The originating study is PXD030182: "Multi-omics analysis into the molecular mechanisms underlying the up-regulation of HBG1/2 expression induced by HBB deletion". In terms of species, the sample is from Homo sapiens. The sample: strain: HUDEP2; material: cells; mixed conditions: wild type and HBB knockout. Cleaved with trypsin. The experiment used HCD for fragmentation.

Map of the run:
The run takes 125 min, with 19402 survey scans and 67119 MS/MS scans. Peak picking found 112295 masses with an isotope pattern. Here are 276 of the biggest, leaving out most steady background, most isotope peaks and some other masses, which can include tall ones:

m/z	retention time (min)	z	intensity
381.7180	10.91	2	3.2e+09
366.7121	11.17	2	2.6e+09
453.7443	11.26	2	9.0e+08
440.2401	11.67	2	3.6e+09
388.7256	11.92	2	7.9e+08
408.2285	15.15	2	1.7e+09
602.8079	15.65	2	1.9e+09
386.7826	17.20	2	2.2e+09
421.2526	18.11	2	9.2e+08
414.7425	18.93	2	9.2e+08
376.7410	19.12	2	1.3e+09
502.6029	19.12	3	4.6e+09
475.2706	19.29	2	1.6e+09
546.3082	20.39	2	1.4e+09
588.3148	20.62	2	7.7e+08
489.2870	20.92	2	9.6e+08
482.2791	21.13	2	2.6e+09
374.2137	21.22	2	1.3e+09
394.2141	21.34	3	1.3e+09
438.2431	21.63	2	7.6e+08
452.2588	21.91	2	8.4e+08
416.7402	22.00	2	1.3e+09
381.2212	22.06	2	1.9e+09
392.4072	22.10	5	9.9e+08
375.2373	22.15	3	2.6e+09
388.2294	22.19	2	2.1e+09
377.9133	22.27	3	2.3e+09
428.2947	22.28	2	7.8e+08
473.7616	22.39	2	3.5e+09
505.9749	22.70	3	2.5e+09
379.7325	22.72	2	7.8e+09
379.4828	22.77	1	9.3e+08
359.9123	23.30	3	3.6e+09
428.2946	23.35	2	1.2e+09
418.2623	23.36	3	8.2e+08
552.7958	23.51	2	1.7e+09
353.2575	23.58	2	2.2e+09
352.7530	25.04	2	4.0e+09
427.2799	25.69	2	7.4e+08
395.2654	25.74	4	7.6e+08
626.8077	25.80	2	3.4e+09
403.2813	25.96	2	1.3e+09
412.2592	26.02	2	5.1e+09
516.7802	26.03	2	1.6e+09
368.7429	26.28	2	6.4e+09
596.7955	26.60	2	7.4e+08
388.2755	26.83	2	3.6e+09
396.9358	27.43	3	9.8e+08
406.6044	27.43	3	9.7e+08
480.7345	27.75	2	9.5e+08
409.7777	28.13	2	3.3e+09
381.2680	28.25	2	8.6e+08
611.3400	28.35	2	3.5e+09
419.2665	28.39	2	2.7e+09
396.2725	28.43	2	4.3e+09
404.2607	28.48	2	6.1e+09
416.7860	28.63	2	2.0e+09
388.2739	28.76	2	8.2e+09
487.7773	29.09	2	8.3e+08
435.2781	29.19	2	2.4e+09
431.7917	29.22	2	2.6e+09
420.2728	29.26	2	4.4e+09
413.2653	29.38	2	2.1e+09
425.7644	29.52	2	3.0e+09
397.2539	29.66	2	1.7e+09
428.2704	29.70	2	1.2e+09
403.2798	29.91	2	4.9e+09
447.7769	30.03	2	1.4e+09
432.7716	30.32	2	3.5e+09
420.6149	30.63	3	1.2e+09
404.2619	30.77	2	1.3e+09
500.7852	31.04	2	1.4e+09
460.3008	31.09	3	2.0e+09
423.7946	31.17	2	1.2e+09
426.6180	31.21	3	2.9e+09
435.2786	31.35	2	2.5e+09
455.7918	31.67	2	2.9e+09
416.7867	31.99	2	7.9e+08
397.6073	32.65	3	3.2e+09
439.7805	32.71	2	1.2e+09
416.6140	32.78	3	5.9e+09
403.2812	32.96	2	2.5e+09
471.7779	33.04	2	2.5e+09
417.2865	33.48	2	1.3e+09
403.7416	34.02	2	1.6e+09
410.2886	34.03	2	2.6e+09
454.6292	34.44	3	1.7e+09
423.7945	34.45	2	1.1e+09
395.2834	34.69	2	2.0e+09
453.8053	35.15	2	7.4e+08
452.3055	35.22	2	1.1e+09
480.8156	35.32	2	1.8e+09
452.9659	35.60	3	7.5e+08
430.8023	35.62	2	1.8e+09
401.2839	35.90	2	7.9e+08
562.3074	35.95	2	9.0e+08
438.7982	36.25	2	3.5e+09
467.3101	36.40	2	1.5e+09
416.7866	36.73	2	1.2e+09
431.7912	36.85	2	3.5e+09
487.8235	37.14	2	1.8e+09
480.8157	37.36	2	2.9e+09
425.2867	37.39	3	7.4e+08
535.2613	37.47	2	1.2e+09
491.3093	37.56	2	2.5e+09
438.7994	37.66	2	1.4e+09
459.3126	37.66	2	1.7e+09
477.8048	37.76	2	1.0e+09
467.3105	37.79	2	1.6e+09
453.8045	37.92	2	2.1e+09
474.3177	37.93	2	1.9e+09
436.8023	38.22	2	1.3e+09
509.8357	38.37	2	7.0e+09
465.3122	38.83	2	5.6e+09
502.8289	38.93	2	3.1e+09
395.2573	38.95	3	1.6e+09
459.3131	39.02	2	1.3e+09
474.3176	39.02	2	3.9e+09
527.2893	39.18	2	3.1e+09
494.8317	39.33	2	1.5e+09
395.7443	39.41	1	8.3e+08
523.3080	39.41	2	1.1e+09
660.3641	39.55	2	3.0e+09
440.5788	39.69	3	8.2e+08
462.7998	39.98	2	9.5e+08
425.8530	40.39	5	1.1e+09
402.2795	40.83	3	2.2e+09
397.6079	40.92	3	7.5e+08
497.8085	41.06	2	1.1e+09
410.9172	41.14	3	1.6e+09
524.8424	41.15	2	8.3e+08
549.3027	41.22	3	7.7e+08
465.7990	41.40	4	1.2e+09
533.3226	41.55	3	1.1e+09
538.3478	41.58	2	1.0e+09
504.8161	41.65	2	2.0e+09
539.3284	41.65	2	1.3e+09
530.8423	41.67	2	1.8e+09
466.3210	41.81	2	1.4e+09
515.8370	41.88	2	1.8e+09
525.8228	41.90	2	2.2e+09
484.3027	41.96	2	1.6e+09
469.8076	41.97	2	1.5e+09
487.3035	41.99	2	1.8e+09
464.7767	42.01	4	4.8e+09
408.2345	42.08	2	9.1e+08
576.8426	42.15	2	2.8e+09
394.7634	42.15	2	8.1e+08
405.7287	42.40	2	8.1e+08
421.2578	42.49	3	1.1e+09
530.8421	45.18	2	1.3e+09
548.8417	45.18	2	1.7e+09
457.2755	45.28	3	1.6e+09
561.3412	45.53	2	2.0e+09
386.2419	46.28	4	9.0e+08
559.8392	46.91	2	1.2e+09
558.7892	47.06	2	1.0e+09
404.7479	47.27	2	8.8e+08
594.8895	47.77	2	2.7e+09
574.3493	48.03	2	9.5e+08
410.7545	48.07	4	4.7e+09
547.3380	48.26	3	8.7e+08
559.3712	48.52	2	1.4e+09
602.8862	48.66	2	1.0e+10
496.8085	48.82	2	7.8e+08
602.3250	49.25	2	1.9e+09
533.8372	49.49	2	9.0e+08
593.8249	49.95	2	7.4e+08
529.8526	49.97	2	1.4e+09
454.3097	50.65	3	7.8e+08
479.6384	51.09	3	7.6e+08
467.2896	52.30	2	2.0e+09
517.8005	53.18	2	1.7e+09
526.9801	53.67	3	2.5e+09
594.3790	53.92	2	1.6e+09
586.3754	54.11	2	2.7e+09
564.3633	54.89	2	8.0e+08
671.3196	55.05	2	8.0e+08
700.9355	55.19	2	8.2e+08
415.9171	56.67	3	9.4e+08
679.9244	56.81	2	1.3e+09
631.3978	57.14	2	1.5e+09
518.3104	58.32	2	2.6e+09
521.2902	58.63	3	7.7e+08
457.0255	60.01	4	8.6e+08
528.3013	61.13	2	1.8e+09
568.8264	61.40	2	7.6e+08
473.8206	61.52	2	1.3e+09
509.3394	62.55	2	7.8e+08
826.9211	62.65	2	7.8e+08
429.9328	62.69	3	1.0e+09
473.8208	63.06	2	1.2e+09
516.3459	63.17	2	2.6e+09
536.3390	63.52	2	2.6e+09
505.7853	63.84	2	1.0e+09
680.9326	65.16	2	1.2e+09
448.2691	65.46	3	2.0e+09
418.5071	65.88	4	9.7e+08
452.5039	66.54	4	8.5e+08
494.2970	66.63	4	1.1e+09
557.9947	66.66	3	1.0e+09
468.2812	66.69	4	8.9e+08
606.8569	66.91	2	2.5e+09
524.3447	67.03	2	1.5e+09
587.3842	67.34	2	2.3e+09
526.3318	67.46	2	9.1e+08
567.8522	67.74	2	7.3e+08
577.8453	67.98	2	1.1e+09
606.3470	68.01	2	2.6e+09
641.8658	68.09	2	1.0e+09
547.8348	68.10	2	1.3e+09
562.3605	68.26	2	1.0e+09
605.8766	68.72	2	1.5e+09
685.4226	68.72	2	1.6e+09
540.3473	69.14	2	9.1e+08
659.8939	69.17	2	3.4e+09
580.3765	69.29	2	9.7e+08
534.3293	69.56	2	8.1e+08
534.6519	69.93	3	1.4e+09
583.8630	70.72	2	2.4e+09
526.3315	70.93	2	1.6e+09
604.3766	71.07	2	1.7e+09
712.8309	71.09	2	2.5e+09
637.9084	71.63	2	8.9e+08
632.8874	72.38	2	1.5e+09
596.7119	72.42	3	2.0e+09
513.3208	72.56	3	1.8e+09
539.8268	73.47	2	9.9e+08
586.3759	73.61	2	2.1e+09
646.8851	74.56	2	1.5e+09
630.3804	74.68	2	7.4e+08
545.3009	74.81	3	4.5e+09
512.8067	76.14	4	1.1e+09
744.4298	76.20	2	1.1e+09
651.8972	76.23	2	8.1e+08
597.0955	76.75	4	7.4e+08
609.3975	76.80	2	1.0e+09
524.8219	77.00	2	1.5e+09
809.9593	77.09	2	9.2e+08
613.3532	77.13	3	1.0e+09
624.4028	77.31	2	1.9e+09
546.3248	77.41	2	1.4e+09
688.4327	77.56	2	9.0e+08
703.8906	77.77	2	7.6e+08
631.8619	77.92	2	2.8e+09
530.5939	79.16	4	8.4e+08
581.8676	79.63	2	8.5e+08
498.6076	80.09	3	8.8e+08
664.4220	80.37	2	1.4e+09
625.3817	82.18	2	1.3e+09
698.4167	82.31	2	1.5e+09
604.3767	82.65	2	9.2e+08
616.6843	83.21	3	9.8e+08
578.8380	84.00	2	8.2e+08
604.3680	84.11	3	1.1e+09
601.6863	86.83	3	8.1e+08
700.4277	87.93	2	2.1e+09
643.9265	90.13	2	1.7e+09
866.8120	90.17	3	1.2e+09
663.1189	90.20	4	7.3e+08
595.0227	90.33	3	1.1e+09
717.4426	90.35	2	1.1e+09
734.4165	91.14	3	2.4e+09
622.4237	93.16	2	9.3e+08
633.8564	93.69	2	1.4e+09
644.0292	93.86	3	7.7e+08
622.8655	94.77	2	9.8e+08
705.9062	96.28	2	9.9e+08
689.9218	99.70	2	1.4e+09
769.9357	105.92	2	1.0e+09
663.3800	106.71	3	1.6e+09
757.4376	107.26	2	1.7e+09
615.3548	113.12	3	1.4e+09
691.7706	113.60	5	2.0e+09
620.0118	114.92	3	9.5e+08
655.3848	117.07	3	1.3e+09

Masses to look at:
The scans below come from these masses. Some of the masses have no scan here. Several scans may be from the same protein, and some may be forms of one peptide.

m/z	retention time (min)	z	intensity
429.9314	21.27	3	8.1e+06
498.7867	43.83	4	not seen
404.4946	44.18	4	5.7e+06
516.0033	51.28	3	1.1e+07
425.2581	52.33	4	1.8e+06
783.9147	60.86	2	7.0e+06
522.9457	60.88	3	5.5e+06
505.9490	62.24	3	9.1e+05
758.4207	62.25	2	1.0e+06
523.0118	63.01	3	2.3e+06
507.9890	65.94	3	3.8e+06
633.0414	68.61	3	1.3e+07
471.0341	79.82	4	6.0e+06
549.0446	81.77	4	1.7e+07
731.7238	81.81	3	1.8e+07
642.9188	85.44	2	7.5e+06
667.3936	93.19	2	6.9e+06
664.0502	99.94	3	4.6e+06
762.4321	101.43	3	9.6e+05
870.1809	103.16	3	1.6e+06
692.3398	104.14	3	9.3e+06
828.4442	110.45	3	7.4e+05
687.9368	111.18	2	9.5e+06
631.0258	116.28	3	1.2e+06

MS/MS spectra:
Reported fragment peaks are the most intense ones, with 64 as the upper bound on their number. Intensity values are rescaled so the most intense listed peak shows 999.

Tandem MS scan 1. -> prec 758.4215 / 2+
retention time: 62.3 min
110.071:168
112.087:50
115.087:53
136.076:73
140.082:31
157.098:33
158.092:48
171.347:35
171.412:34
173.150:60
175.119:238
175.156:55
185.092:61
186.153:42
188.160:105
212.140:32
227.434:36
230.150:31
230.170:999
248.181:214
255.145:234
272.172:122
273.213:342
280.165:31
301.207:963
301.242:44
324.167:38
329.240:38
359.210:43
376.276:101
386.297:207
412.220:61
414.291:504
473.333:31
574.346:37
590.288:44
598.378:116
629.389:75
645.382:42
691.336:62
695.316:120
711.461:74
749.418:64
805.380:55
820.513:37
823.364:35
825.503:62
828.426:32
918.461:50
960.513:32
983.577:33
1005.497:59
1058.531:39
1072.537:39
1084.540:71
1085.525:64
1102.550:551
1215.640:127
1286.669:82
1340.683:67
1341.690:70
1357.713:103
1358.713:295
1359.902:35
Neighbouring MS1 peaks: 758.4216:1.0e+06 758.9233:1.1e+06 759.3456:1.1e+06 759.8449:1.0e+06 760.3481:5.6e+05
Fragment ions: y1 +R = 175.12, y2 +P = 272.17, y6 = 590.29, y7 +T = 691.34, y8 +N = 805.38, y9 +L = 918.46, y10 +S = 1005.50, y11 +P = 1102.55, y12 +L = 1215.64, b1 +[+229.1629]-A = 301.21, b2 +L = 414.29, b4 +PS = 598.38, b5 +L = 711.46, b6 +N = 825.50, b8 +TG = 983.58, y1-NH3 = 158.09, y2-NH3 = 255.15, y11-H2O = 1084.54, y11-NH3 = 1085.53, a1 = 273.21, a2 = 386.30, precursor-H2O++ = 749.42, internal PS-CO = 157.10, internal PS = 185.09, internal PSLN = 412.22, imm. R-NH3 = 112.09, intact tag = 230.17
Top hit: [+229.1629]-ALPSLNTGSSSPR, probability 0.99
Protein: TRAF-type zinc finger domain-containing protein 1 (TRAFD1, O14545)

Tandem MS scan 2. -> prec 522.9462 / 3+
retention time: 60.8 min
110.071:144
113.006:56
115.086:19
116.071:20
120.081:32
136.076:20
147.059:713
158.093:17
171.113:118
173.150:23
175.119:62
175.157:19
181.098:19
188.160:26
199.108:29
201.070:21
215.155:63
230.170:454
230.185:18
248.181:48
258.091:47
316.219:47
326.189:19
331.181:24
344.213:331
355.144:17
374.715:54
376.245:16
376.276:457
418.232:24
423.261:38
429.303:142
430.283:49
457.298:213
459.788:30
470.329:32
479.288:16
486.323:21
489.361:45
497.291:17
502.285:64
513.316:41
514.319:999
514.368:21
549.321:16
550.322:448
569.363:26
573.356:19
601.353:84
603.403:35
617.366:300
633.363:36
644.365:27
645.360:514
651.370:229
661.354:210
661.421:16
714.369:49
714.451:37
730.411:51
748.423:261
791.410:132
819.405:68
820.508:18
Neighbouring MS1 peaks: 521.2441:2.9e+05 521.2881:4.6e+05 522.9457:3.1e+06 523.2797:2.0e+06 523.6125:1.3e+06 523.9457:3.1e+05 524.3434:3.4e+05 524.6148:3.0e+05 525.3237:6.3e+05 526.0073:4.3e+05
Fragment ions: y1 +K[+229.1629] = 376.28, y2 +C[+71.0371] = 550.32, y3 +T = 651.37, y3++ = 326.19, y4 +P = 748.42, y4++ = 374.72, b1 +[+229.1629]-N = 344.21, b2 +I = 457.30, b3 +G = 514.32, b4 +M = 645.36, b5 +C[+71.0371] = 819.41, y3-H2O = 633.36, y4-H2O = 730.41, b3-NH3 = 497.29, a1 = 316.22, a2 = 429.30, a3 = 486.32, a4 = 617.37, a5 = 791.41, internal IG = 171.11, internal PT-H2O = 181.10, internal PT = 199.11, intact tag = 230.17
Top hit: [+229.1629]-NIGMC[+71.0371]PTC[+71.0371]K[+229.1629], probability 0.90
Protein: TRAF-type zinc finger domain-containing protein 1 (TRAFD1, O14545)

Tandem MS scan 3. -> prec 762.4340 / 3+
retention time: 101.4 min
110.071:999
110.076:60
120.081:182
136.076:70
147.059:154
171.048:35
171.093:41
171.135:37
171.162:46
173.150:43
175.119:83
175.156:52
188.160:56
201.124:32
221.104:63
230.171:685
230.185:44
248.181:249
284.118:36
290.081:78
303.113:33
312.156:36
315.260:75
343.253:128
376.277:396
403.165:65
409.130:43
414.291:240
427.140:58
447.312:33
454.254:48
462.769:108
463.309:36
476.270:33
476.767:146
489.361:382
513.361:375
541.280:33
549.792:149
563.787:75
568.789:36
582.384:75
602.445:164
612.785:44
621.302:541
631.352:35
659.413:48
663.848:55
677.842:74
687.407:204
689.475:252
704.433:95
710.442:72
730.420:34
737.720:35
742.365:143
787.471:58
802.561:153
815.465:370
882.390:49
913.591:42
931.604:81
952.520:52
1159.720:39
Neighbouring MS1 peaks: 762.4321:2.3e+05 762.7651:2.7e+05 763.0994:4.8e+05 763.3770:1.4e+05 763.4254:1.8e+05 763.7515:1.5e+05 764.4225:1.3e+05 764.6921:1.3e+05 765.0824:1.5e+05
Fragment ions: y1 +K[+229.1629] = 376.28, y2 +L = 489.36, y3 +I = 602.45, y4 +S = 689.48, y5 +L = 802.56, y6 +E = 931.60, y8 +DL = 1159.72, b1 +[+229.1629]-L = 343.25, b2 +A = 414.29, b3 +V = 513.36, b4 +C[+71.0371] = 687.41, b5 +Q = 815.47, b6 +H = 952.52, b6++ = 476.77, b7++ +C[+71.0371] = 563.79, b8++ +D = 621.30, b9++ +L = 677.84, b10++ +E = 742.37, y6-H2O = 913.59, b8-NH3++ = 612.79, a1 = 315.26, a4 = 659.41, a5 = 787.47, internal LS = 201.12, internal C[+71.0371]D = 290.08, internal C[+71.0371]Q = 303.11, internal C[+71.0371]DL = 403.17, internal HC[+71.0371]D = 427.14, imm. H = 110.07, intact tag = 230.17
Top hit: [+229.1629]-LAVC[+71.0371]QHC[+71.0371]DLELSILK[+229.1629], probability 0.90
Protein: TRAF-type zinc finger domain-containing protein 1 (TRAFD1, O14545)

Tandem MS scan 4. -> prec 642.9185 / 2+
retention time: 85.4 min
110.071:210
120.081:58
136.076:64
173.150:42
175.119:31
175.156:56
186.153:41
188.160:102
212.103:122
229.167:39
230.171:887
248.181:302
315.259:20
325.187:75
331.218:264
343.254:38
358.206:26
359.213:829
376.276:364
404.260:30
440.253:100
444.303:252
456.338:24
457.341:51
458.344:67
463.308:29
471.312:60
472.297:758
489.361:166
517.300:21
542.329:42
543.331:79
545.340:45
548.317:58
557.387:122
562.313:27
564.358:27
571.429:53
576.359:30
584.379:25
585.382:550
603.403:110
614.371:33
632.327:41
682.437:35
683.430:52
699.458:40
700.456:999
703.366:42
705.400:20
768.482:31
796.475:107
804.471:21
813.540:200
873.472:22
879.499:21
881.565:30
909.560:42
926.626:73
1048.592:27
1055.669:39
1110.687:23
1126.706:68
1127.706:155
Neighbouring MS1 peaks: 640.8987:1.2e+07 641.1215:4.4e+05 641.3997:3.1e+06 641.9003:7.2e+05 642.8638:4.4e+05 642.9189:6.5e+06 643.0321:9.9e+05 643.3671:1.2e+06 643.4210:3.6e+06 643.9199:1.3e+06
Fragment ions: y1 +K[+229.1629] = 376.28, y2 +L = 489.36, y3 +N = 603.40, y4 +P = 700.46, y5 +L = 813.54, y6 +I = 926.63, b1 +[+229.1629]-E = 359.21, b2 +I = 472.30, b3 +L = 585.38, b4 +P = 682.44, b5 +N = 796.48, b6 +L = 909.56, y4-NH3 = 683.43, a1 = 331.22, a2 = 444.30, a3 = 557.39, a5 = 768.48, a6 = 881.57, internal PN = 212.10, internal LPN = 325.19, intact tag = 230.17
Top hit: [+229.1629]-EILPNLK[+229.1629], probability 0.99
Protein: Protein diaphanous homolog 3 (DIAPH3, Q9NSV4)

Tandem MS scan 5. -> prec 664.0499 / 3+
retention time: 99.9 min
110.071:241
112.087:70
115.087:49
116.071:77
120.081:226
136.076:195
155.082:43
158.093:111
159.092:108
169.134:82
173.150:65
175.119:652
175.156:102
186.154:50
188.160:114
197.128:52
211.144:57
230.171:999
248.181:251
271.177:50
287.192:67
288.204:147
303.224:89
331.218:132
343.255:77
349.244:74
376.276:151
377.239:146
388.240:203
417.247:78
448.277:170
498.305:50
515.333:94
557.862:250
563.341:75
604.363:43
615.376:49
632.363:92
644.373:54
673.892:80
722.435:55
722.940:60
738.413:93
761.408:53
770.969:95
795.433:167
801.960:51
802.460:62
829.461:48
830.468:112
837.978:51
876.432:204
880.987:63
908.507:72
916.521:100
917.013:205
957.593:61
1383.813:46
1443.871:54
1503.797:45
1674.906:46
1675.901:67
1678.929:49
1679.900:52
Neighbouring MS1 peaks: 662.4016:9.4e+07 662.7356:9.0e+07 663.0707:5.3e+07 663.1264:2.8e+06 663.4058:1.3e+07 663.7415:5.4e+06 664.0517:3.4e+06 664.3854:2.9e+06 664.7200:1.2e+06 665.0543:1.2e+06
Fragment ions: y1 +R = 175.12, y2 +I = 288.20, y4 +NL = 515.33, y5 +E = 644.37, y7++ +LK[+229.1629] = 557.86, y8++ +D = 615.38, y11++ +PFE = 801.96, y12++ +G = 830.47, b1 +[+229.1629]-T = 331.22, b2 +G = 388.24, b4 +PF = 632.36, b5 +E = 761.41, b6 +D = 876.43, b8++ +LK[+229.1629] = 673.89, b9++ +E = 738.41, b10++ +N = 795.43, y1-NH3 = 158.09, y2-NH3 = 271.18, y4-NH3 = 498.31, a1 = 303.22, a4 = 604.36, imm. R-NH3 = 112.09, imm. F = 120.08, intact tag = 230.17, y11++ iso1 = 802.46
Top hit: [+229.1629]-TGPFEDLK[+229.1629]ENLIR, probability 0.99
Protein: Tyrosine-protein kinase SYK (SYK, P43405)

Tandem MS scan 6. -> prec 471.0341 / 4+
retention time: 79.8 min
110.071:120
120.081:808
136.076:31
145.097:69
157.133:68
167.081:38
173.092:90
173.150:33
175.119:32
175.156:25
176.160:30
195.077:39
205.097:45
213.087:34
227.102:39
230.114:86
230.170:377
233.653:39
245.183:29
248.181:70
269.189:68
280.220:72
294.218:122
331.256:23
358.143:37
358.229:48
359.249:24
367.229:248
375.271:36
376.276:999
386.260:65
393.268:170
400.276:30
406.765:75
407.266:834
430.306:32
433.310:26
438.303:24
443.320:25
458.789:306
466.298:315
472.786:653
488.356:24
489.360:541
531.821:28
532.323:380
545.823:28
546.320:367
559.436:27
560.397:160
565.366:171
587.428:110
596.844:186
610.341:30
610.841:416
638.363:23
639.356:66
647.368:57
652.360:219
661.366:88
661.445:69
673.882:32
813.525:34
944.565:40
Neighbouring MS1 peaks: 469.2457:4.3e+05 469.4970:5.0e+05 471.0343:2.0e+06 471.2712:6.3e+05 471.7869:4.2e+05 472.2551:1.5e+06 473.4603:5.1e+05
Fragment ions: y1 +K[+229.1629] = 376.28, y2 +I = 489.36, y2++ = 245.18, y3 +A = 560.40, y4 +T = 661.45, b1 +[+229.1629]-K[+229.1629] = 587.43, b1++ = 294.22, b3 +PE = 813.53, b3++ = 407.27, b4 +M = 944.57, b4++ = 472.79, b5++ +F = 546.32, b6++ +E = 610.84, b7++ +T = 661.37, y1-NH3 = 359.25, b7-H2O++ = 652.36, a1 = 559.44, internal TA-CO = 145.10, internal TA = 173.09, internal PE = 227.10, internal PEM = 358.14, imm. F = 120.08, intact tag = 230.17
Top hit: [+229.1629]-K[+229.1629]PEMFETAIK[+229.1629], probability 0.99
Protein: General transcription factor II-I (GTF2I, P78347)

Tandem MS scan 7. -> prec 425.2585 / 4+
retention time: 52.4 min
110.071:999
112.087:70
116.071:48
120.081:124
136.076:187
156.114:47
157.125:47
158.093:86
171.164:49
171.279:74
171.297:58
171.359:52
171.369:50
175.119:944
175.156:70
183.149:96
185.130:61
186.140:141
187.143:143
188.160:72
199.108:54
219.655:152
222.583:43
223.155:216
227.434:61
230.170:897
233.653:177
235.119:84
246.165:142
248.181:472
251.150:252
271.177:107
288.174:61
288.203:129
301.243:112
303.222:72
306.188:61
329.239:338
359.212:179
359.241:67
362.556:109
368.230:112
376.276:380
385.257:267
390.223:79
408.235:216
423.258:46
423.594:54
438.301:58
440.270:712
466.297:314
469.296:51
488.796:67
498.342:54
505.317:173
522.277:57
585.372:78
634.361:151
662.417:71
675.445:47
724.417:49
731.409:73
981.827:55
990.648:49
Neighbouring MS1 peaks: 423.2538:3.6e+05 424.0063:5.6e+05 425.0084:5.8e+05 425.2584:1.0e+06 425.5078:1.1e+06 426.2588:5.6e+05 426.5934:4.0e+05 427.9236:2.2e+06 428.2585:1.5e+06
Fragment ions: y1 +R = 175.12, y2 +L = 288.20, y3 +P = 385.26, y4 +I = 498.34, y5 +S = 585.37, b1 +[+229.1629]-E = 359.21, b2 +Y = 522.28, b3++ +K[+229.1629] = 440.27, b4++ +P = 488.80, y1-NH3 = 158.09, y2-NH3 = 271.18, y3-NH3 = 368.23, imm. H = 110.07, imm. R-NH3 = 112.09, imm. Y = 136.08, intact tag = 230.17
Top hit: [+229.1629]-EYK[+229.1629]PHSIPLR, probability 0.99
Protein: Lysine-specific demethylase 5C (KDM5C, P41229) (or a close relative)

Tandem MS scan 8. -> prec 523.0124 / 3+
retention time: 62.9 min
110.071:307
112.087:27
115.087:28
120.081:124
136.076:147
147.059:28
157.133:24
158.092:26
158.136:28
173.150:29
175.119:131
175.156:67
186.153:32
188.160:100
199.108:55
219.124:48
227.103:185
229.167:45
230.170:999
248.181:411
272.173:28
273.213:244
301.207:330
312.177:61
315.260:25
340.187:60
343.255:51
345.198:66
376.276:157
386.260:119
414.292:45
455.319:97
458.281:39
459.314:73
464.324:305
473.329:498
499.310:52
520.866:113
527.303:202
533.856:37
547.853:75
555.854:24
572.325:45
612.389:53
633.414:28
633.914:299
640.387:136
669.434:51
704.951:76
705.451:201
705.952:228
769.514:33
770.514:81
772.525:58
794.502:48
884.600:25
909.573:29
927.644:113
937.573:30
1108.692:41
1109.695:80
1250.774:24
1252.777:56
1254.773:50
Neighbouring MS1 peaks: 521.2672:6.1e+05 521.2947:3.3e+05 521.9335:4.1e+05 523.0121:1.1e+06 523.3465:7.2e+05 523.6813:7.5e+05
Fragment ions: y1 +K[+229.1629] = 376.28, y2 +P = 473.33, y4 +PK[+229.1629] = 927.64, y4++ = 464.32, y5++ +L = 520.87, y7++ +PE = 633.91, b1 +[+229.1629]-A = 301.21, b3 +PE = 527.30, b4 +L = 640.39, b6++ +PK[+229.1629] = 547.85, y2-H2O = 455.32, a1 = 273.21, a3 = 499.31, a4 = 612.39, internal PEL = 340.19, internal PELPK[+229.1629] = 794.50, intact tag = 230.17
Top hit: [+229.1629]-APELPK[+229.1629]PK[+229.1629], probability 0.99
Protein: AN1-type zinc finger protein 5 (ZFAND5, O76080)

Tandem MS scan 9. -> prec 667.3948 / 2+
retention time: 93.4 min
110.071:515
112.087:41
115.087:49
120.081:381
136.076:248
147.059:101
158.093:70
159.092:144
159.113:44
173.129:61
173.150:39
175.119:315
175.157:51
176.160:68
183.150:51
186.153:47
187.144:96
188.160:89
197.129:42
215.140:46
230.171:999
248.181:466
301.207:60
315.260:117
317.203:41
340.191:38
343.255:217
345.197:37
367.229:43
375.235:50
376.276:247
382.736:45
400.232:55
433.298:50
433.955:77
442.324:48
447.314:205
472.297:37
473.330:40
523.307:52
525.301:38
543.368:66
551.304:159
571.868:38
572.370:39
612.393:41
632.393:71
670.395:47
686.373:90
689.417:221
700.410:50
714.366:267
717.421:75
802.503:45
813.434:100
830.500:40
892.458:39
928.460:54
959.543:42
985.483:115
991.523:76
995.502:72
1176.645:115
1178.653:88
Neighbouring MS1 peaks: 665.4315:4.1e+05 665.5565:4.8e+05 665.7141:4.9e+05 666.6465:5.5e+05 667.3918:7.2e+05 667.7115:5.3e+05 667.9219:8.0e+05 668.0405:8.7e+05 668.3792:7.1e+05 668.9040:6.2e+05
Fragment ions: y1 +R = 175.12, y3 +SL = 375.24, y7 = 892.46, y8 +V = 991.52, b1 +[+229.1629]-L = 343.26, b2 +V = 442.32, b3 +T = 543.37, b4 +C[+71.0371] = 717.42, b5 +L = 830.50, b6 +E = 959.54, y1-NH3 = 158.09, a1 = 315.26, a4 = 689.42, a5 = 802.50, imm. R-NH3 = 112.09, intact tag = 230.17
Top hit: [+229.1629]-LVTC[+71.0371]LESLR, probability 0.90
Protein: Protein diaphanous homolog 3 (DIAPH3, Q9NSV4)

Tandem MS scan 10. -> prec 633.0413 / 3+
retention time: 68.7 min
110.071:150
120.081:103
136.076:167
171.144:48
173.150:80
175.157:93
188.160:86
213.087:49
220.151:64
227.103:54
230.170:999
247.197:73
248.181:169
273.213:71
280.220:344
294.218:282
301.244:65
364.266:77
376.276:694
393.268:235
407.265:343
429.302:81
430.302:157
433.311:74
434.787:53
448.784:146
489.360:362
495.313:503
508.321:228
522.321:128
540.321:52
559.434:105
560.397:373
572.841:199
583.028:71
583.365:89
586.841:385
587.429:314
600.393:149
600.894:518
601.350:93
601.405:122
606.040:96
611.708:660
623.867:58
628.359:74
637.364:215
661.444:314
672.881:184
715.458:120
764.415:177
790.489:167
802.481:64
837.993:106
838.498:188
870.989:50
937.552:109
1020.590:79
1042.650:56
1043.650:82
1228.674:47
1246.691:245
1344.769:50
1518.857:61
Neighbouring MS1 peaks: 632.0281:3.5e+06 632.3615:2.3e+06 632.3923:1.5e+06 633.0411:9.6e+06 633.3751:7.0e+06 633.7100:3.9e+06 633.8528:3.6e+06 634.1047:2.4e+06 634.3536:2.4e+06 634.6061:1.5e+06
Compared with scan 6, the neutral mass is about 15.99 Da heavier. Shared peaks include scan 6's b1, b1++, b3++, y1, y2, y3 and y4.
Fragment ions: y1 +K[+229.1629] = 376.28, y2 +I = 489.36, y3 +A = 560.40, y4 +T = 661.44, y5 +E = 790.49, y6 +F = 937.55, b1 +[+229.1629]-K[+229.1629] = 587.43, b1++ = 294.22, b3++ +PE = 407.27, y7-CH4SO = 1020.59, y9-CH4SO = 1246.69, a1 = 559.43, precursor-CH4SO+++ = 611.71, imm. F = 120.08, intact tag = 230.17
Top hit: [+229.1629]-K[+229.1629]PEM[+15.9949]FETAIK[+229.1629], probability 0.99
Protein: General transcription factor II-I (GTF2I, P78347)

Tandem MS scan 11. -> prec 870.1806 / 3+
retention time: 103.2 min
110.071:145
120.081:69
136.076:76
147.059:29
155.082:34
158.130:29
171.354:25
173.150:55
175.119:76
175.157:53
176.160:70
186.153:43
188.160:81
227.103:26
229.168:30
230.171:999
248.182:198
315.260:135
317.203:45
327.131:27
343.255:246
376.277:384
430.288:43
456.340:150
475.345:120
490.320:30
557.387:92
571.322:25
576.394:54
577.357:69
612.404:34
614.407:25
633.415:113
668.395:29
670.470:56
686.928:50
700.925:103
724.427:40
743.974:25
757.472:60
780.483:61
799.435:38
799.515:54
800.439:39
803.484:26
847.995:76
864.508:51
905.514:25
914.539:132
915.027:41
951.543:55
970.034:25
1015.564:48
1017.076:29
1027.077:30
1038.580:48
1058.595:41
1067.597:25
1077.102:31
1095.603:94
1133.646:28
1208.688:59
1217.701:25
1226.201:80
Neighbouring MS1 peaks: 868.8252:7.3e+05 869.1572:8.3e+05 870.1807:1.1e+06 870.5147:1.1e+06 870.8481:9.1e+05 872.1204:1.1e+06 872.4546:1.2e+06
Fragment ions: y1 +K[+229.1629] = 376.28, y2 +V = 475.35, y3 +T = 576.39, y4 +G = 633.42, y5 +F = 780.48, y7 +GN = 951.54, y8 +S = 1038.58, y9 +G = 1095.60, y10 +L = 1208.69, y12++ +K[+229.1629]E = 848.00, y13++ +D = 905.51, y14++ +E = 970.03, y16++ +TL = 1077.10, y17++ +L = 1133.65, b1 +[+229.1629]-L = 343.26, b2 +L = 456.34, b3 +T = 557.39, b4 +L = 670.47, b5 +E = 799.52, b6 +D = 914.54, b8++ +K[+229.1629]E = 700.93, b9++ +L = 757.47, b13++ = 915.03, b15++ +FG = 1017.08, b16++ +T = 1067.60, b16-H2O++ = 1058.60, a1 = 315.26, precursor-NH3+++ = 864.51, imm. F = 120.08, intact tag = 230.17
Top hit: [+229.1629]-LLTLEDK[+229.1629]ELGSGNFGTVK[+229.1629], probability 0.99
Protein: Tyrosine-protein kinase SYK (SYK, P43405)
Probably co-isolated: [+229.1629]-SLFFPDEAINK[+229.1629] (2+), giving b2 = 430.29, y2 = 490.32, b3 = 577.36, b4 = 724.43, y5 = 803.48, y7 = 1015.56

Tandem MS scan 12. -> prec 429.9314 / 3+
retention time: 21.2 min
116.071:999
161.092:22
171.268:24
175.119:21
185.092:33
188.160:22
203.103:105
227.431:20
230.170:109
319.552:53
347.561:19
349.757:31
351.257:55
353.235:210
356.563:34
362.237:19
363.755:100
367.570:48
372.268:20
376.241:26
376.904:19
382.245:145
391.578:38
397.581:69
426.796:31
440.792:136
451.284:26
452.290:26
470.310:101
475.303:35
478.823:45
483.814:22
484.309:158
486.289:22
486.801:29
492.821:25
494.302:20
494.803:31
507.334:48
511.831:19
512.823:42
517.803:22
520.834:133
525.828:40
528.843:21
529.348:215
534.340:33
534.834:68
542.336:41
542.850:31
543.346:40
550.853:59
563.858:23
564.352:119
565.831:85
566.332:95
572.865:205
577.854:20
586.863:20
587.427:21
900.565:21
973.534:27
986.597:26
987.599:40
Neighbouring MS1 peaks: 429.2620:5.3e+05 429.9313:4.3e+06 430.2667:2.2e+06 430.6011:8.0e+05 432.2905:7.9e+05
Fragment ions: y1 +P = 116.07, y2 +S = 203.10, b1 +[+229.1629]-K[+229.1629] = 587.43, b2++ +R = 372.27, b5++ +PGS = 492.82, b6++ +T = 543.35, b7++ +S = 586.86, y2-H2O = 185.09, b2-NH3++ = 363.76, b4-NH3++ = 440.79, b5-H2O++ = 483.81, b5-NH3++ = 484.31, b6-H2O++ = 534.34, b6-NH3++ = 534.83, b7-H2O++ = 577.85, intact tag = 230.17
Top hit: [+229.1629]-K[+229.1629]RPGSTSP, probability 0.60
Protein: WD repeat-containing protein 74 (WDR74, Q6RFH5), if the peptide is right

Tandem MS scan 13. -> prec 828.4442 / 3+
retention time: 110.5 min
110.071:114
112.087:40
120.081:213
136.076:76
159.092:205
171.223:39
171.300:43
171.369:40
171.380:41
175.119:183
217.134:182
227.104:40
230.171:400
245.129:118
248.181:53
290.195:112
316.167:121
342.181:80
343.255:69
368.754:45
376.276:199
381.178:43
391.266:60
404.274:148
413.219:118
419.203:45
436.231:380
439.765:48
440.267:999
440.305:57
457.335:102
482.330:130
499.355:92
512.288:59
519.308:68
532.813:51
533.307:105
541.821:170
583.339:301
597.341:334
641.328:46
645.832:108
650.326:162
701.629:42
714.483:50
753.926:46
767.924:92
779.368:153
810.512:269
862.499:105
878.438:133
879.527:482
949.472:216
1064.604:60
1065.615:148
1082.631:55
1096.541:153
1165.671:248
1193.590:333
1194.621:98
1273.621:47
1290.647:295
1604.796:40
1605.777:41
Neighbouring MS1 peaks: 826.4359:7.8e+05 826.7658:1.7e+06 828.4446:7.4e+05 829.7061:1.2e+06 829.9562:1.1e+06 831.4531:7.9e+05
Fragment ions: y1 +R = 175.12, y3 +NF = 436.23, y5 +VD = 650.33, y6 +E = 779.37, y7 +V = 878.44, y8 +A = 949.47, y9 +F = 1096.54, y10 +P = 1193.59, y11 +P = 1290.65, y11++ = 645.83, y13 +WQ = 1604.80, b1 +[+229.1629]-I = 343.26, b2 +R = 499.36, b6 = 879.53, b6++ = 440.27, b7 +W = 1065.62, b7++ = 533.31, b8++ +Q = 597.34, b11++ +PPF = 767.92, y3-NH3 = 419.20, y6-H2O++ = 381.18, y11-NH3 = 1273.62, b2-NH3 = 482.33, b3-NH3++ = 290.20, b6-NH3 = 862.50, internal PF-CO = 217.13, internal PF = 245.13, internal PFA = 316.17, internal PPF = 342.18, internal PPFA = 413.22, internal PPFAV = 512.29, internal PPFAVE = 641.33, imm. R-NH3 = 112.09, imm. F = 120.08, imm. W = 159.09, intact tag = 230.17
Top hit: [+229.1629]-IRPPADWQPPFAVEVDNFR, probability 0.99
Protein: Lysine-specific demethylase 5C (KDM5C, P41229) (or a close relative)

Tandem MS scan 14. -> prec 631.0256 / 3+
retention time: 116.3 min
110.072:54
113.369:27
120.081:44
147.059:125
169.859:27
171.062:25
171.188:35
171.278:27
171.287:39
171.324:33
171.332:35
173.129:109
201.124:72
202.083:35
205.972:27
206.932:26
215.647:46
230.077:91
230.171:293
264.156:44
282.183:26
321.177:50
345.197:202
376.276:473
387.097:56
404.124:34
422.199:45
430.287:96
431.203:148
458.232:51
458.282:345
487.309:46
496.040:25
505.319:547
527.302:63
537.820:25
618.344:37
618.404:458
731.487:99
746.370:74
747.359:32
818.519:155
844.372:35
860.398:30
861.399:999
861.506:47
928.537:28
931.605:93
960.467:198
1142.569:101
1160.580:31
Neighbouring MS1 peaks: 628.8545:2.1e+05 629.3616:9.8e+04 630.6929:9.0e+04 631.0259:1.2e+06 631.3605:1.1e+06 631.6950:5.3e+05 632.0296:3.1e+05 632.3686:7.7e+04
Fragment ions: y1 +K[+229.1629] = 376.28, y2 +E = 505.32, y3 +L = 618.40, y4 +L = 731.49, y5 +S = 818.52, y6 +L = 931.61, b1 +[+229.1629]-D = 345.20, b2 +I = 458.28, b4 +C[+71.0371]N = 746.37, b5 +D = 861.40, b6 +V = 960.47, b8 +LS = 1160.58, y2-H2O = 487.31, b5-NH3 = 844.37, b8-H2O = 1142.57, a2 = 430.29, internal LS-CO = 173.13, internal LS = 201.12, internal ND-CO = 202.08, internal ND = 230.08, internal C[+71.0371]ND = 404.12, intact tag = 230.17
Top hit: [+229.1629]-DIC[+71.0371]NDVLSLLEK[+229.1629], probability 0.90
Protein: 14-3-3 protein zeta/delta (YWHAZ, P63104)

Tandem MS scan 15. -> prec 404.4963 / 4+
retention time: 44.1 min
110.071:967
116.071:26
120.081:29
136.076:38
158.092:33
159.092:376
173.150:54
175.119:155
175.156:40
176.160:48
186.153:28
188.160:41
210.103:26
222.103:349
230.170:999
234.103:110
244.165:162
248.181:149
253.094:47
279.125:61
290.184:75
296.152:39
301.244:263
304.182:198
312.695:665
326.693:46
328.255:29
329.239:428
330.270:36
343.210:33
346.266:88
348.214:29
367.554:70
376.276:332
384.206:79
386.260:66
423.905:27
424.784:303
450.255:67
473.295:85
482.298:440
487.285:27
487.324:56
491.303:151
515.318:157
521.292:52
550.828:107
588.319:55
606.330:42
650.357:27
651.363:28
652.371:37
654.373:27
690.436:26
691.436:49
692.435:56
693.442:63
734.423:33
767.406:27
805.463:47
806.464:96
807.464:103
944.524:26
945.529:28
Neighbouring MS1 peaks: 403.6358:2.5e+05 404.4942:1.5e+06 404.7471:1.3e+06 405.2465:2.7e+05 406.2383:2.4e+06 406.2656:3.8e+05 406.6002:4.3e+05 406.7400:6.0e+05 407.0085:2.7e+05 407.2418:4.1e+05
Fragment ions: y1 +K[+229.1629] = 376.28, y2 +D = 491.30, y3++ +K[+229.1629] = 424.78, y4++ +D = 482.30, y5++ +H = 550.83, y5+++ = 367.55, b1 +[+229.1629]-V = 329.24, b2 +W = 515.32, b3 +H = 652.37, b3++ = 326.69, b4 +D = 767.41, b4++ = 384.21, y2-H2O = 473.30, a1 = 301.24, a2 = 487.32, internal HD = 253.09, internal DK[+229.1629]D = 588.32, imm. H = 110.07, imm. W = 159.09, intact tag = 230.17
Top hit: [+229.1629]-VWHDK[+229.1629]DK[+229.1629], probability 0.99
Protein: WD repeat-containing protein 74 (WDR74, Q6RFH5)

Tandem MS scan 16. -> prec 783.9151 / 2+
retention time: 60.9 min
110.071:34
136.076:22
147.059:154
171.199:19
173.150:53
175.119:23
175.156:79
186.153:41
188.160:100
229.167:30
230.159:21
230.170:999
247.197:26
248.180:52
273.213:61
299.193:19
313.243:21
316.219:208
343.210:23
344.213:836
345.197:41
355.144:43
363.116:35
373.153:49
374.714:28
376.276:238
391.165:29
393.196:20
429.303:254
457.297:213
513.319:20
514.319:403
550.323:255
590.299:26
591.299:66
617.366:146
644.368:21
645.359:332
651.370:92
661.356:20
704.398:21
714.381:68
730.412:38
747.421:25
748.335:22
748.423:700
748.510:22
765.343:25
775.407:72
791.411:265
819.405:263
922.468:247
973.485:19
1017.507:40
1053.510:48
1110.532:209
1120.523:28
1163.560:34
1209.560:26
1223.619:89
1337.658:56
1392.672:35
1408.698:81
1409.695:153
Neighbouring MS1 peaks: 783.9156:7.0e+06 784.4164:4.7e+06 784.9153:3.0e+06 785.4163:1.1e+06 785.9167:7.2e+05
The same neutral mass as scan 2, at another charge and at about the same time. Recurring here: that scan's b3, b4, b5, y1, y2, y3, y4 and y4++.
Fragment ions: y1 +K[+229.1629] = 376.28, y2 +C[+71.0371] = 550.32, y3 +T = 651.37, y4 +P = 748.42, y4++ = 374.71, y5 +C[+71.0371] = 922.47, y6 +M = 1053.51, y7 +G = 1110.53, y8 +I = 1223.62, b1 +[+229.1629]-N = 344.21, b2 +I = 457.30, b3 +G = 514.32, b4 +M = 645.36, b5 +C[+71.0371] = 819.41, b7 +PT = 1017.51, y4-H2O = 730.41, a1 = 316.22, a2 = 429.30, a4 = 617.37, a5 = 791.41, precursor-NH3++ = 775.41, internal C[+71.0371]PT-H2O = 355.14, internal GMC[+71.0371] = 363.12, internal C[+71.0371]PT = 373.15, intact tag = 230.17
Top hit: [+229.1629]-NIGMC[+71.0371]PTC[+71.0371]K[+229.1629], probability 0.90
Protein: TRAF-type zinc finger domain-containing protein 1 (TRAFD1, O14545)

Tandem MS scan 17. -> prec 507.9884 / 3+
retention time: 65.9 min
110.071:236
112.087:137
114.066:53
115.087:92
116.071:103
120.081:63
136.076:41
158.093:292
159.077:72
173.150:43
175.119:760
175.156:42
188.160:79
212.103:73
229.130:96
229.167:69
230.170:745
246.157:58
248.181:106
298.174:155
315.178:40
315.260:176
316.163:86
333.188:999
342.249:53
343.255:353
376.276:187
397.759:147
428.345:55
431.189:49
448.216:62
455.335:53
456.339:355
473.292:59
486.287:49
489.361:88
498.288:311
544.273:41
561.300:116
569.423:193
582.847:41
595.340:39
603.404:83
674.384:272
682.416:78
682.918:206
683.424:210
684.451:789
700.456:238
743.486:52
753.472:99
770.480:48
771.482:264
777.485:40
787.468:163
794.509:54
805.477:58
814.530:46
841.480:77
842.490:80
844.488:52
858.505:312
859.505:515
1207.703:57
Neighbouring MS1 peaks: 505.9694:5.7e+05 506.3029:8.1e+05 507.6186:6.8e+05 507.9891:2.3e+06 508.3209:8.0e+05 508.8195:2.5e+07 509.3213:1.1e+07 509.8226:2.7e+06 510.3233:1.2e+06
Fragment ions: y1 +K[+229.1629] = 376.28, y2 +L = 489.36, y3 +N = 603.40, y4 +P = 700.46, y4-NH3 = 683.42, b2-NH3 = 498.29, b3-NH3 = 595.34, b3-NH3++ = 298.17, b5-NH3 = 805.48, imm. R-NH3 = 112.09, intact tag = 230.17
Top hit: [+229.1629]-ERPPLPNLK[+229.1629], probability 0.90
Protein: Protein diaphanous homolog 3 (DIAPH3, Q9NSV4)

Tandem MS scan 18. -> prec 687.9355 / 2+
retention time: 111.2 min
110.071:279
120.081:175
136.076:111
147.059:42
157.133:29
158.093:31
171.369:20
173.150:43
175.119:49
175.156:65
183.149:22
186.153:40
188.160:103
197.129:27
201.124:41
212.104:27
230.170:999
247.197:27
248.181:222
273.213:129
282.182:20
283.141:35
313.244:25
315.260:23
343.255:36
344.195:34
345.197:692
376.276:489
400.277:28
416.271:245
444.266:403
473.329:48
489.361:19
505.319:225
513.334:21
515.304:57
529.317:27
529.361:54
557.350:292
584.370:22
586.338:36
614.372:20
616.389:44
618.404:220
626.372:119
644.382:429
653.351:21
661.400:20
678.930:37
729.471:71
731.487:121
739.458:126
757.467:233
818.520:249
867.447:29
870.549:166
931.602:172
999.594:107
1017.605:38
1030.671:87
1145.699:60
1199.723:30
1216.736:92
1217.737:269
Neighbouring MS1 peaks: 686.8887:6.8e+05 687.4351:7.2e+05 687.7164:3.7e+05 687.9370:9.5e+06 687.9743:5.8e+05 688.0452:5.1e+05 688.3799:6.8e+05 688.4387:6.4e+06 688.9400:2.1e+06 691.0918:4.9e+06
Compared with scan 14, the neutral mass is about 516.20 Da lighter. Recurring here: scan 14's b1, y1, y2, y3, y4, y5 and y6. Shifted by that mass: that scan's b6 to 444.27 (b2 here), b8 to 644.38 (b4 here).
Fragment ions: y1 +K[+229.1629] = 376.28, y2 +E = 505.32, y3 +L = 618.40, y4 +L = 731.49, y5 +S = 818.52, y6 +L = 931.60, y7 +V = 1030.67, b1 +[+229.1629]-D = 345.20, b2 +V = 444.27, b3 +L = 557.35, b4 +S = 644.38, b5 +L = 757.47, b6 +L = 870.55, b7 +E = 999.59, b4-H2O = 626.37, b5-H2O = 739.46, a2 = 416.27, a4 = 616.39, a5 = 729.47, precursor-H2O++ = 678.93, internal LS = 201.12, intact tag = 230.17
Top hit: [+229.1629]-DVLSLLEK[+229.1629], probability 0.99
Protein: 14-3-3 protein zeta/delta (YWHAZ, P63104)

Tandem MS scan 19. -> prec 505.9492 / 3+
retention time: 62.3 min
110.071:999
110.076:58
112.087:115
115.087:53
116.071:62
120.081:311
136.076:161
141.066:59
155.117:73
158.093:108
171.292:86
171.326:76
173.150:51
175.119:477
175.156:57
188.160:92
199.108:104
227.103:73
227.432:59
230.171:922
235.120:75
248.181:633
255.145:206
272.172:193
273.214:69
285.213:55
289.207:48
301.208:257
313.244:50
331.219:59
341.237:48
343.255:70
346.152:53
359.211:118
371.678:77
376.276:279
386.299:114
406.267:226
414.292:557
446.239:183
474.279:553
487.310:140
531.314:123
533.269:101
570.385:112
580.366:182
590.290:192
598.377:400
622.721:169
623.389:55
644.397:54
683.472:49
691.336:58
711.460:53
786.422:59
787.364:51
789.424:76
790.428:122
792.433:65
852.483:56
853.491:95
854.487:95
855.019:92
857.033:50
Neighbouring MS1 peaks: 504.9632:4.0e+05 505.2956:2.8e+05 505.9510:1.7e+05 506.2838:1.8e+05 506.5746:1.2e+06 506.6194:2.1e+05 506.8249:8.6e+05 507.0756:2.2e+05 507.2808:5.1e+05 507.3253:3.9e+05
The same neutral mass as scan 1, at another charge and at about the same time. Shared peaks include that scan's b1, b2, b4, b5, y1, y2, y6 and y7.
Fragment ions: y1 +R = 175.12, y2 +P = 272.17, y4 +SS = 446.24, y5 +S = 533.27, y6 +G = 590.29, y7 +T = 691.34, b1 +[+229.1629]-A = 301.21, b2 +L = 414.29, b4 +PS = 598.38, b5 +L = 711.46, y1-NH3 = 158.09, y2-NH3 = 255.15, y8-H2O = 787.36, b4-H2O = 580.37, a1 = 273.21, a2 = 386.30, a4 = 570.39, imm. R-NH3 = 112.09, intact tag = 230.17
Top hit: [+229.1629]-ALPSLNTGSSSPR, probability 0.99
Protein: TRAF-type zinc finger domain-containing protein 1 (TRAFD1, O14545)

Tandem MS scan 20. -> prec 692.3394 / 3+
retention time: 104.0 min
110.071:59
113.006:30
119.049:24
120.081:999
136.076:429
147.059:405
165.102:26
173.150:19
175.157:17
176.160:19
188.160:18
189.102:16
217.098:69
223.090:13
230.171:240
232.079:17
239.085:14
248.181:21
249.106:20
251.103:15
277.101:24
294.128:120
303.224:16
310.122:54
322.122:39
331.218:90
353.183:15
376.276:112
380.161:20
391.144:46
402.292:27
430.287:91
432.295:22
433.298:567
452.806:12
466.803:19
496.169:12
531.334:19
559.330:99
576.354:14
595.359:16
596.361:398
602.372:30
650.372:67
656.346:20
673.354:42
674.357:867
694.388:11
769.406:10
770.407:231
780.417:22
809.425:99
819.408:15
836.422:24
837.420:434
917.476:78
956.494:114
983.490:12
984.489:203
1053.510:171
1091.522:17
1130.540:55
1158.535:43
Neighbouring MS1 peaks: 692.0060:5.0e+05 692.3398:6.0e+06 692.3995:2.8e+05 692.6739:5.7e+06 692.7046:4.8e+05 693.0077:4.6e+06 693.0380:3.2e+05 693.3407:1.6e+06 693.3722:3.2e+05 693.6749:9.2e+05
Fragment ions: y1 +K[+229.1629] = 376.28, y2 +G = 433.30, y3 +Y = 596.36, y4 +C[+71.0371] = 770.41, y5 +F = 917.48, y6 +C[+71.0371] = 1091.52, b1 +[+229.1629]-T = 331.22, b2 +V = 430.29, b3 +E = 559.33, b4 +D = 674.36, b5 +Y = 837.42, b6 +F = 984.49, b7 +C[+71.0371] = 1158.54, b4-H2O = 656.35, b5-H2O = 819.41, a1 = 303.22, a2 = 402.29, a3 = 531.33, a5 = 809.43, a6 = 956.49, a7 = 1130.54, internal FC[+71.0371]-CO = 294.13, internal FC[+71.0371] = 322.12, internal C[+71.0371]FC[+71.0371] = 496.17, imm. F = 120.08, imm. Y = 136.08, intact tag = 230.17
Top hit: [+229.1629]-TVEDYFC[+71.0371]FC[+71.0371]YGK[+229.1629], probability 0.90
Protein: General transcription factor II-I (GTF2I, P78347)

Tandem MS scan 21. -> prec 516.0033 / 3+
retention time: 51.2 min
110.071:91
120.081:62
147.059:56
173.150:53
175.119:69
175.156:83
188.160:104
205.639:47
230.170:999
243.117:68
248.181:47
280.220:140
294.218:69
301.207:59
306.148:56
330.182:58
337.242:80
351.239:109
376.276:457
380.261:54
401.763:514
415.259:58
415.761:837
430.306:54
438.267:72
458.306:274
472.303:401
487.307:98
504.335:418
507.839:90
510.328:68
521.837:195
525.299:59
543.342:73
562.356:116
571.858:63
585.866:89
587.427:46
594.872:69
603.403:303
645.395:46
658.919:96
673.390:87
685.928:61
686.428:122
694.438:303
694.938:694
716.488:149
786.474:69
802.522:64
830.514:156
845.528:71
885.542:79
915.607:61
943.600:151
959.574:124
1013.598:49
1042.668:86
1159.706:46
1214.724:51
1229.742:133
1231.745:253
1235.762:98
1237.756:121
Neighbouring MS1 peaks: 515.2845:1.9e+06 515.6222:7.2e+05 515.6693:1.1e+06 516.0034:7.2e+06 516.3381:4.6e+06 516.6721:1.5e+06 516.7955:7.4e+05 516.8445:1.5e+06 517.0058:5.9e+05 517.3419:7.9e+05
Fragment ions: y1 +K[+229.1629] = 376.28, y2 +Q = 504.34, y3 +V = 603.40, y4 +L = 716.49, y5 +E = 845.53, y6 +N = 959.57, b1 +[+229.1629]-K[+229.1629] = 587.43, b1++ = 294.22, b2++ +N = 351.24, b3 +E = 830.51, b3++ = 415.76, b4 +L = 943.60, b4++ = 472.30, b5 +V = 1042.67, b5++ = 521.84, b6++ +Q = 585.87, y2-NH3 = 487.31, a3 = 802.52, a4 = 915.61, precursor-NH3+++ = 510.33, intact tag = 230.17
Top hit: [+229.1629]-K[+229.1629]NELVQK[+229.1629], probability 0.99
Protein: 14-3-3 protein zeta/delta (YWHAZ, P63104) (or a close relative)

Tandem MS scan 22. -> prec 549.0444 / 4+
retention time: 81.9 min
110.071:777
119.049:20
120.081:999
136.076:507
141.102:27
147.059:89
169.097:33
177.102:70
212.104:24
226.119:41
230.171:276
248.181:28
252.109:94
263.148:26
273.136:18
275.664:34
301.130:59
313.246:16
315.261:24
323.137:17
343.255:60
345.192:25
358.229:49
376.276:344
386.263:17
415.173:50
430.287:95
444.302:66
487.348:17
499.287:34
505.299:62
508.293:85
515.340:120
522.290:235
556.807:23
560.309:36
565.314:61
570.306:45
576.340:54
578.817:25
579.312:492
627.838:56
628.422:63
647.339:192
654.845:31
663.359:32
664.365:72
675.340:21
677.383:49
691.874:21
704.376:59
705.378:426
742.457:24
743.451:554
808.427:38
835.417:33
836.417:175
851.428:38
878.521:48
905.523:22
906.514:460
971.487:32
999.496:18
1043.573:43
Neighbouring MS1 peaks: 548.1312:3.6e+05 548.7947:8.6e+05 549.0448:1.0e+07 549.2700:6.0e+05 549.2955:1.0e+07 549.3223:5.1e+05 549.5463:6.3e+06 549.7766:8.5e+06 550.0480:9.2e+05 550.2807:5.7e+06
Fragment ions: y1 +K[+229.1629] = 376.28, y2++ +C[+71.0371] = 275.66, y3 +N = 664.37, b1 +[+229.1629]-L = 343.26, b2 +T = 444.30, b3 +A = 515.34, b4 +L = 628.42, b5 +D = 743.45, b6 +Y = 906.51, b7 +H = 1043.57, b7++ = 522.29, b8++ +N = 579.31, b9++ +P = 627.84, b10++ +A = 663.36, b11++ +G = 691.87, y3-NH3 = 647.34, y5-NH3 = 851.43, b8-H2O++ = 570.31, b10-NH3++ = 654.85, a1 = 315.26, a3 = 487.35, a6 = 878.52, internal PA-CO = 141.10, internal PA = 169.10, internal NP = 212.10, internal PAG = 226.12, internal HN = 252.11, internal YH-CO = 273.14, internal YH = 301.13, internal YHN = 415.17, imm. H = 110.07, imm. F = 120.08, imm. Y = 136.08, intact tag = 230.17
Top hit: [+229.1629]-LTALDYHNPAGFNC[+71.0371]K[+229.1629], probability 0.90
Protein: RNA transcription, translation and transport factor protein (RTRAF, Q9Y224)

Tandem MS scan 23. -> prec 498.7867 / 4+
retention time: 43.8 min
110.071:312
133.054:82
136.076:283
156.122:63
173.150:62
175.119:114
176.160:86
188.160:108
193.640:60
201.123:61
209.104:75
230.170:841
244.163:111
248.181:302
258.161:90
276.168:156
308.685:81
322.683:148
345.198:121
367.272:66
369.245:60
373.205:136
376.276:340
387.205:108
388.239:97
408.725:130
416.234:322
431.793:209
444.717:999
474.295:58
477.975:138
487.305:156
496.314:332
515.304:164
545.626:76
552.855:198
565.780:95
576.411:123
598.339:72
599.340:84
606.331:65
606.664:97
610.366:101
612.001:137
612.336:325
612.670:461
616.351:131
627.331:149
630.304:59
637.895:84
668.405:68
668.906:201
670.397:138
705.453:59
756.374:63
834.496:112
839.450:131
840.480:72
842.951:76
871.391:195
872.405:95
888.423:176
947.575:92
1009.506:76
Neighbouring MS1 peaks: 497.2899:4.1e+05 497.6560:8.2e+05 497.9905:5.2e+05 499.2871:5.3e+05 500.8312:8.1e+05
Fragment ions: y1 +K[+229.1629] = 376.28, y2++ +K[+229.1629] = 367.27, y3++ +E = 431.79, y4++ +E = 496.31, y5++ +I = 552.86, y6++ +D = 610.37, b1++ +[+229.1629]-R = 193.64, b2++ +E = 258.16, b3++ +E = 322.68, b4++ +E = 387.21, b5 +D = 888.42, b5++ = 444.72, b7++ +IE = 565.78, b8++ +E = 630.30, y4-H2O++ = 487.31, b3-NH3 = 627.33, b4-NH3 = 756.37, b5-NH3 = 871.39, internal EEK[+229.1629]-H2O = 598.34, internal EEK[+229.1629] = 616.35, intact tag = 230.17
Top hit: [+229.1629]-REEEDIEEK[+229.1629]K[+229.1629], probability 0.99
Protein: Protein diaphanous homolog 3 (DIAPH3, Q9NSV4)

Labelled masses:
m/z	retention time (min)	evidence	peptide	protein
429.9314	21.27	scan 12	[+229.1629]-K[+229.1629]RPGSTSP (uncertain)	WDR74, if the peptide is right
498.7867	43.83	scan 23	[+229.1629]-REEEDIEEK[+229.1629]K[+229.1629]	DIAPH3
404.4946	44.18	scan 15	[+229.1629]-VWHDK[+229.1629]DK[+229.1629]	WDR74
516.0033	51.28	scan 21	[+229.1629]-K[+229.1629]NELVQK[+229.1629]	YWHAZ (or a close relative)
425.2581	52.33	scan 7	[+229.1629]-EYK[+229.1629]PHSIPLR	KDM5C (or a close relative)
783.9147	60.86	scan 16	[+229.1629]-NIGMC[+71.0371]PTC[+71.0371]K[+229.1629]	TRAFD1
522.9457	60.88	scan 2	[+229.1629]-NIGMC[+71.0371]PTC[+71.0371]K[+229.1629]	TRAFD1
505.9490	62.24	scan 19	[+229.1629]-ALPSLNTGSSSPR	TRAFD1
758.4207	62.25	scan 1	[+229.1629]-ALPSLNTGSSSPR	TRAFD1
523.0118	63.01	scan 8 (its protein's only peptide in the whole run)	[+229.1629]-APELPK[+229.1629]PK[+229.1629]	ZFAND5 (rests on one peptide)
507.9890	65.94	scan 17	[+229.1629]-ERPPLPNLK[+229.1629]	DIAPH3
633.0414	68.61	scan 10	[+229.1629]-K[+229.1629]PEM[+15.9949]FETAIK[+229.1629]	GTF2I
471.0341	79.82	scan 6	[+229.1629]-K[+229.1629]PEMFETAIK[+229.1629]	GTF2I
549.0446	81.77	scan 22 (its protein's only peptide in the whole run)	[+229.1629]-LTALDYHNPAGFNC[+71.0371]K[+229.1629]	RTRAF (rests on one peptide)
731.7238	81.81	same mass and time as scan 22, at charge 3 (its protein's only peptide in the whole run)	[+229.1629]-LTALDYHNPAGFNC[+71.0371]K[+229.1629]	RTRAF (rests on one peptide)
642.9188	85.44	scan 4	[+229.1629]-EILPNLK[+229.1629]	DIAPH3
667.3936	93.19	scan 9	[+229.1629]-LVTC[+71.0371]LESLR	DIAPH3
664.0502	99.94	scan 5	[+229.1629]-TGPFEDLK[+229.1629]ENLIR	SYK
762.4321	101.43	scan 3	[+229.1629]-LAVC[+71.0371]QHC[+71.0371]DLELSILK[+229.1629]	TRAFD1
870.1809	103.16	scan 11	[+229.1629]-LLTLEDK[+229.1629]ELGSGNFGTVK[+229.1629]	SYK
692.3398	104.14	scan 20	[+229.1629]-TVEDYFC[+71.0371]FC[+71.0371]YGK[+229.1629]	GTF2I
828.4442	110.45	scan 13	[+229.1629]-IRPPADWQPPFAVEVDNFR	KDM5C (or a close relative)
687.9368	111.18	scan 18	[+229.1629]-DVLSLLEK[+229.1629]	YWHAZ
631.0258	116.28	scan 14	[+229.1629]-DIC[+71.0371]NDVLSLLEK[+229.1629]	YWHAZ

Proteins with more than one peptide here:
- Scans 1, 2, 3, 16 and 19: 3 peptides of TRAF-type zinc finger domain-containing protein 1 (TRAFD1, O14545). These scans cover residues 35-43, 87-101 and 317-329 of its 582 residues.
- Scans 4, 9, 17 and 23: 4 peptides of Protein diaphanous homolog 3 (DIAPH3, Q9NSV4). These scans cover residues 86-94, 192-200, 372-378 and 694-703 of its 1193 residues.
- Scans 5 and 11: 2 peptides of Tyrosine-protein kinase SYK (SYK, P43405). These scans cover residues 117-129 and 369-386 of its 635 residues.
- Scans 6, 10 and 20: 2 peptides of General transcription factor II-I (GTF2I, P78347). These scans cover residues 115-126 and 807-816 of its 998 residues.
- Scans 7 and 13: 2 peptides of Lysine-specific demethylase 5C (KDM5C, P41229). These scans cover residues 46-64 and 189-198 of its 1560 residues. Each could also come from a close relative.
- Scans 14, 18 and 21: 3 peptides of 14-3-3 protein zeta/delta (YWHAZ, P63104). These scans cover residues 3-9 and 92-103 of its 245 residues. 1 of the peptides could also come from a close relative.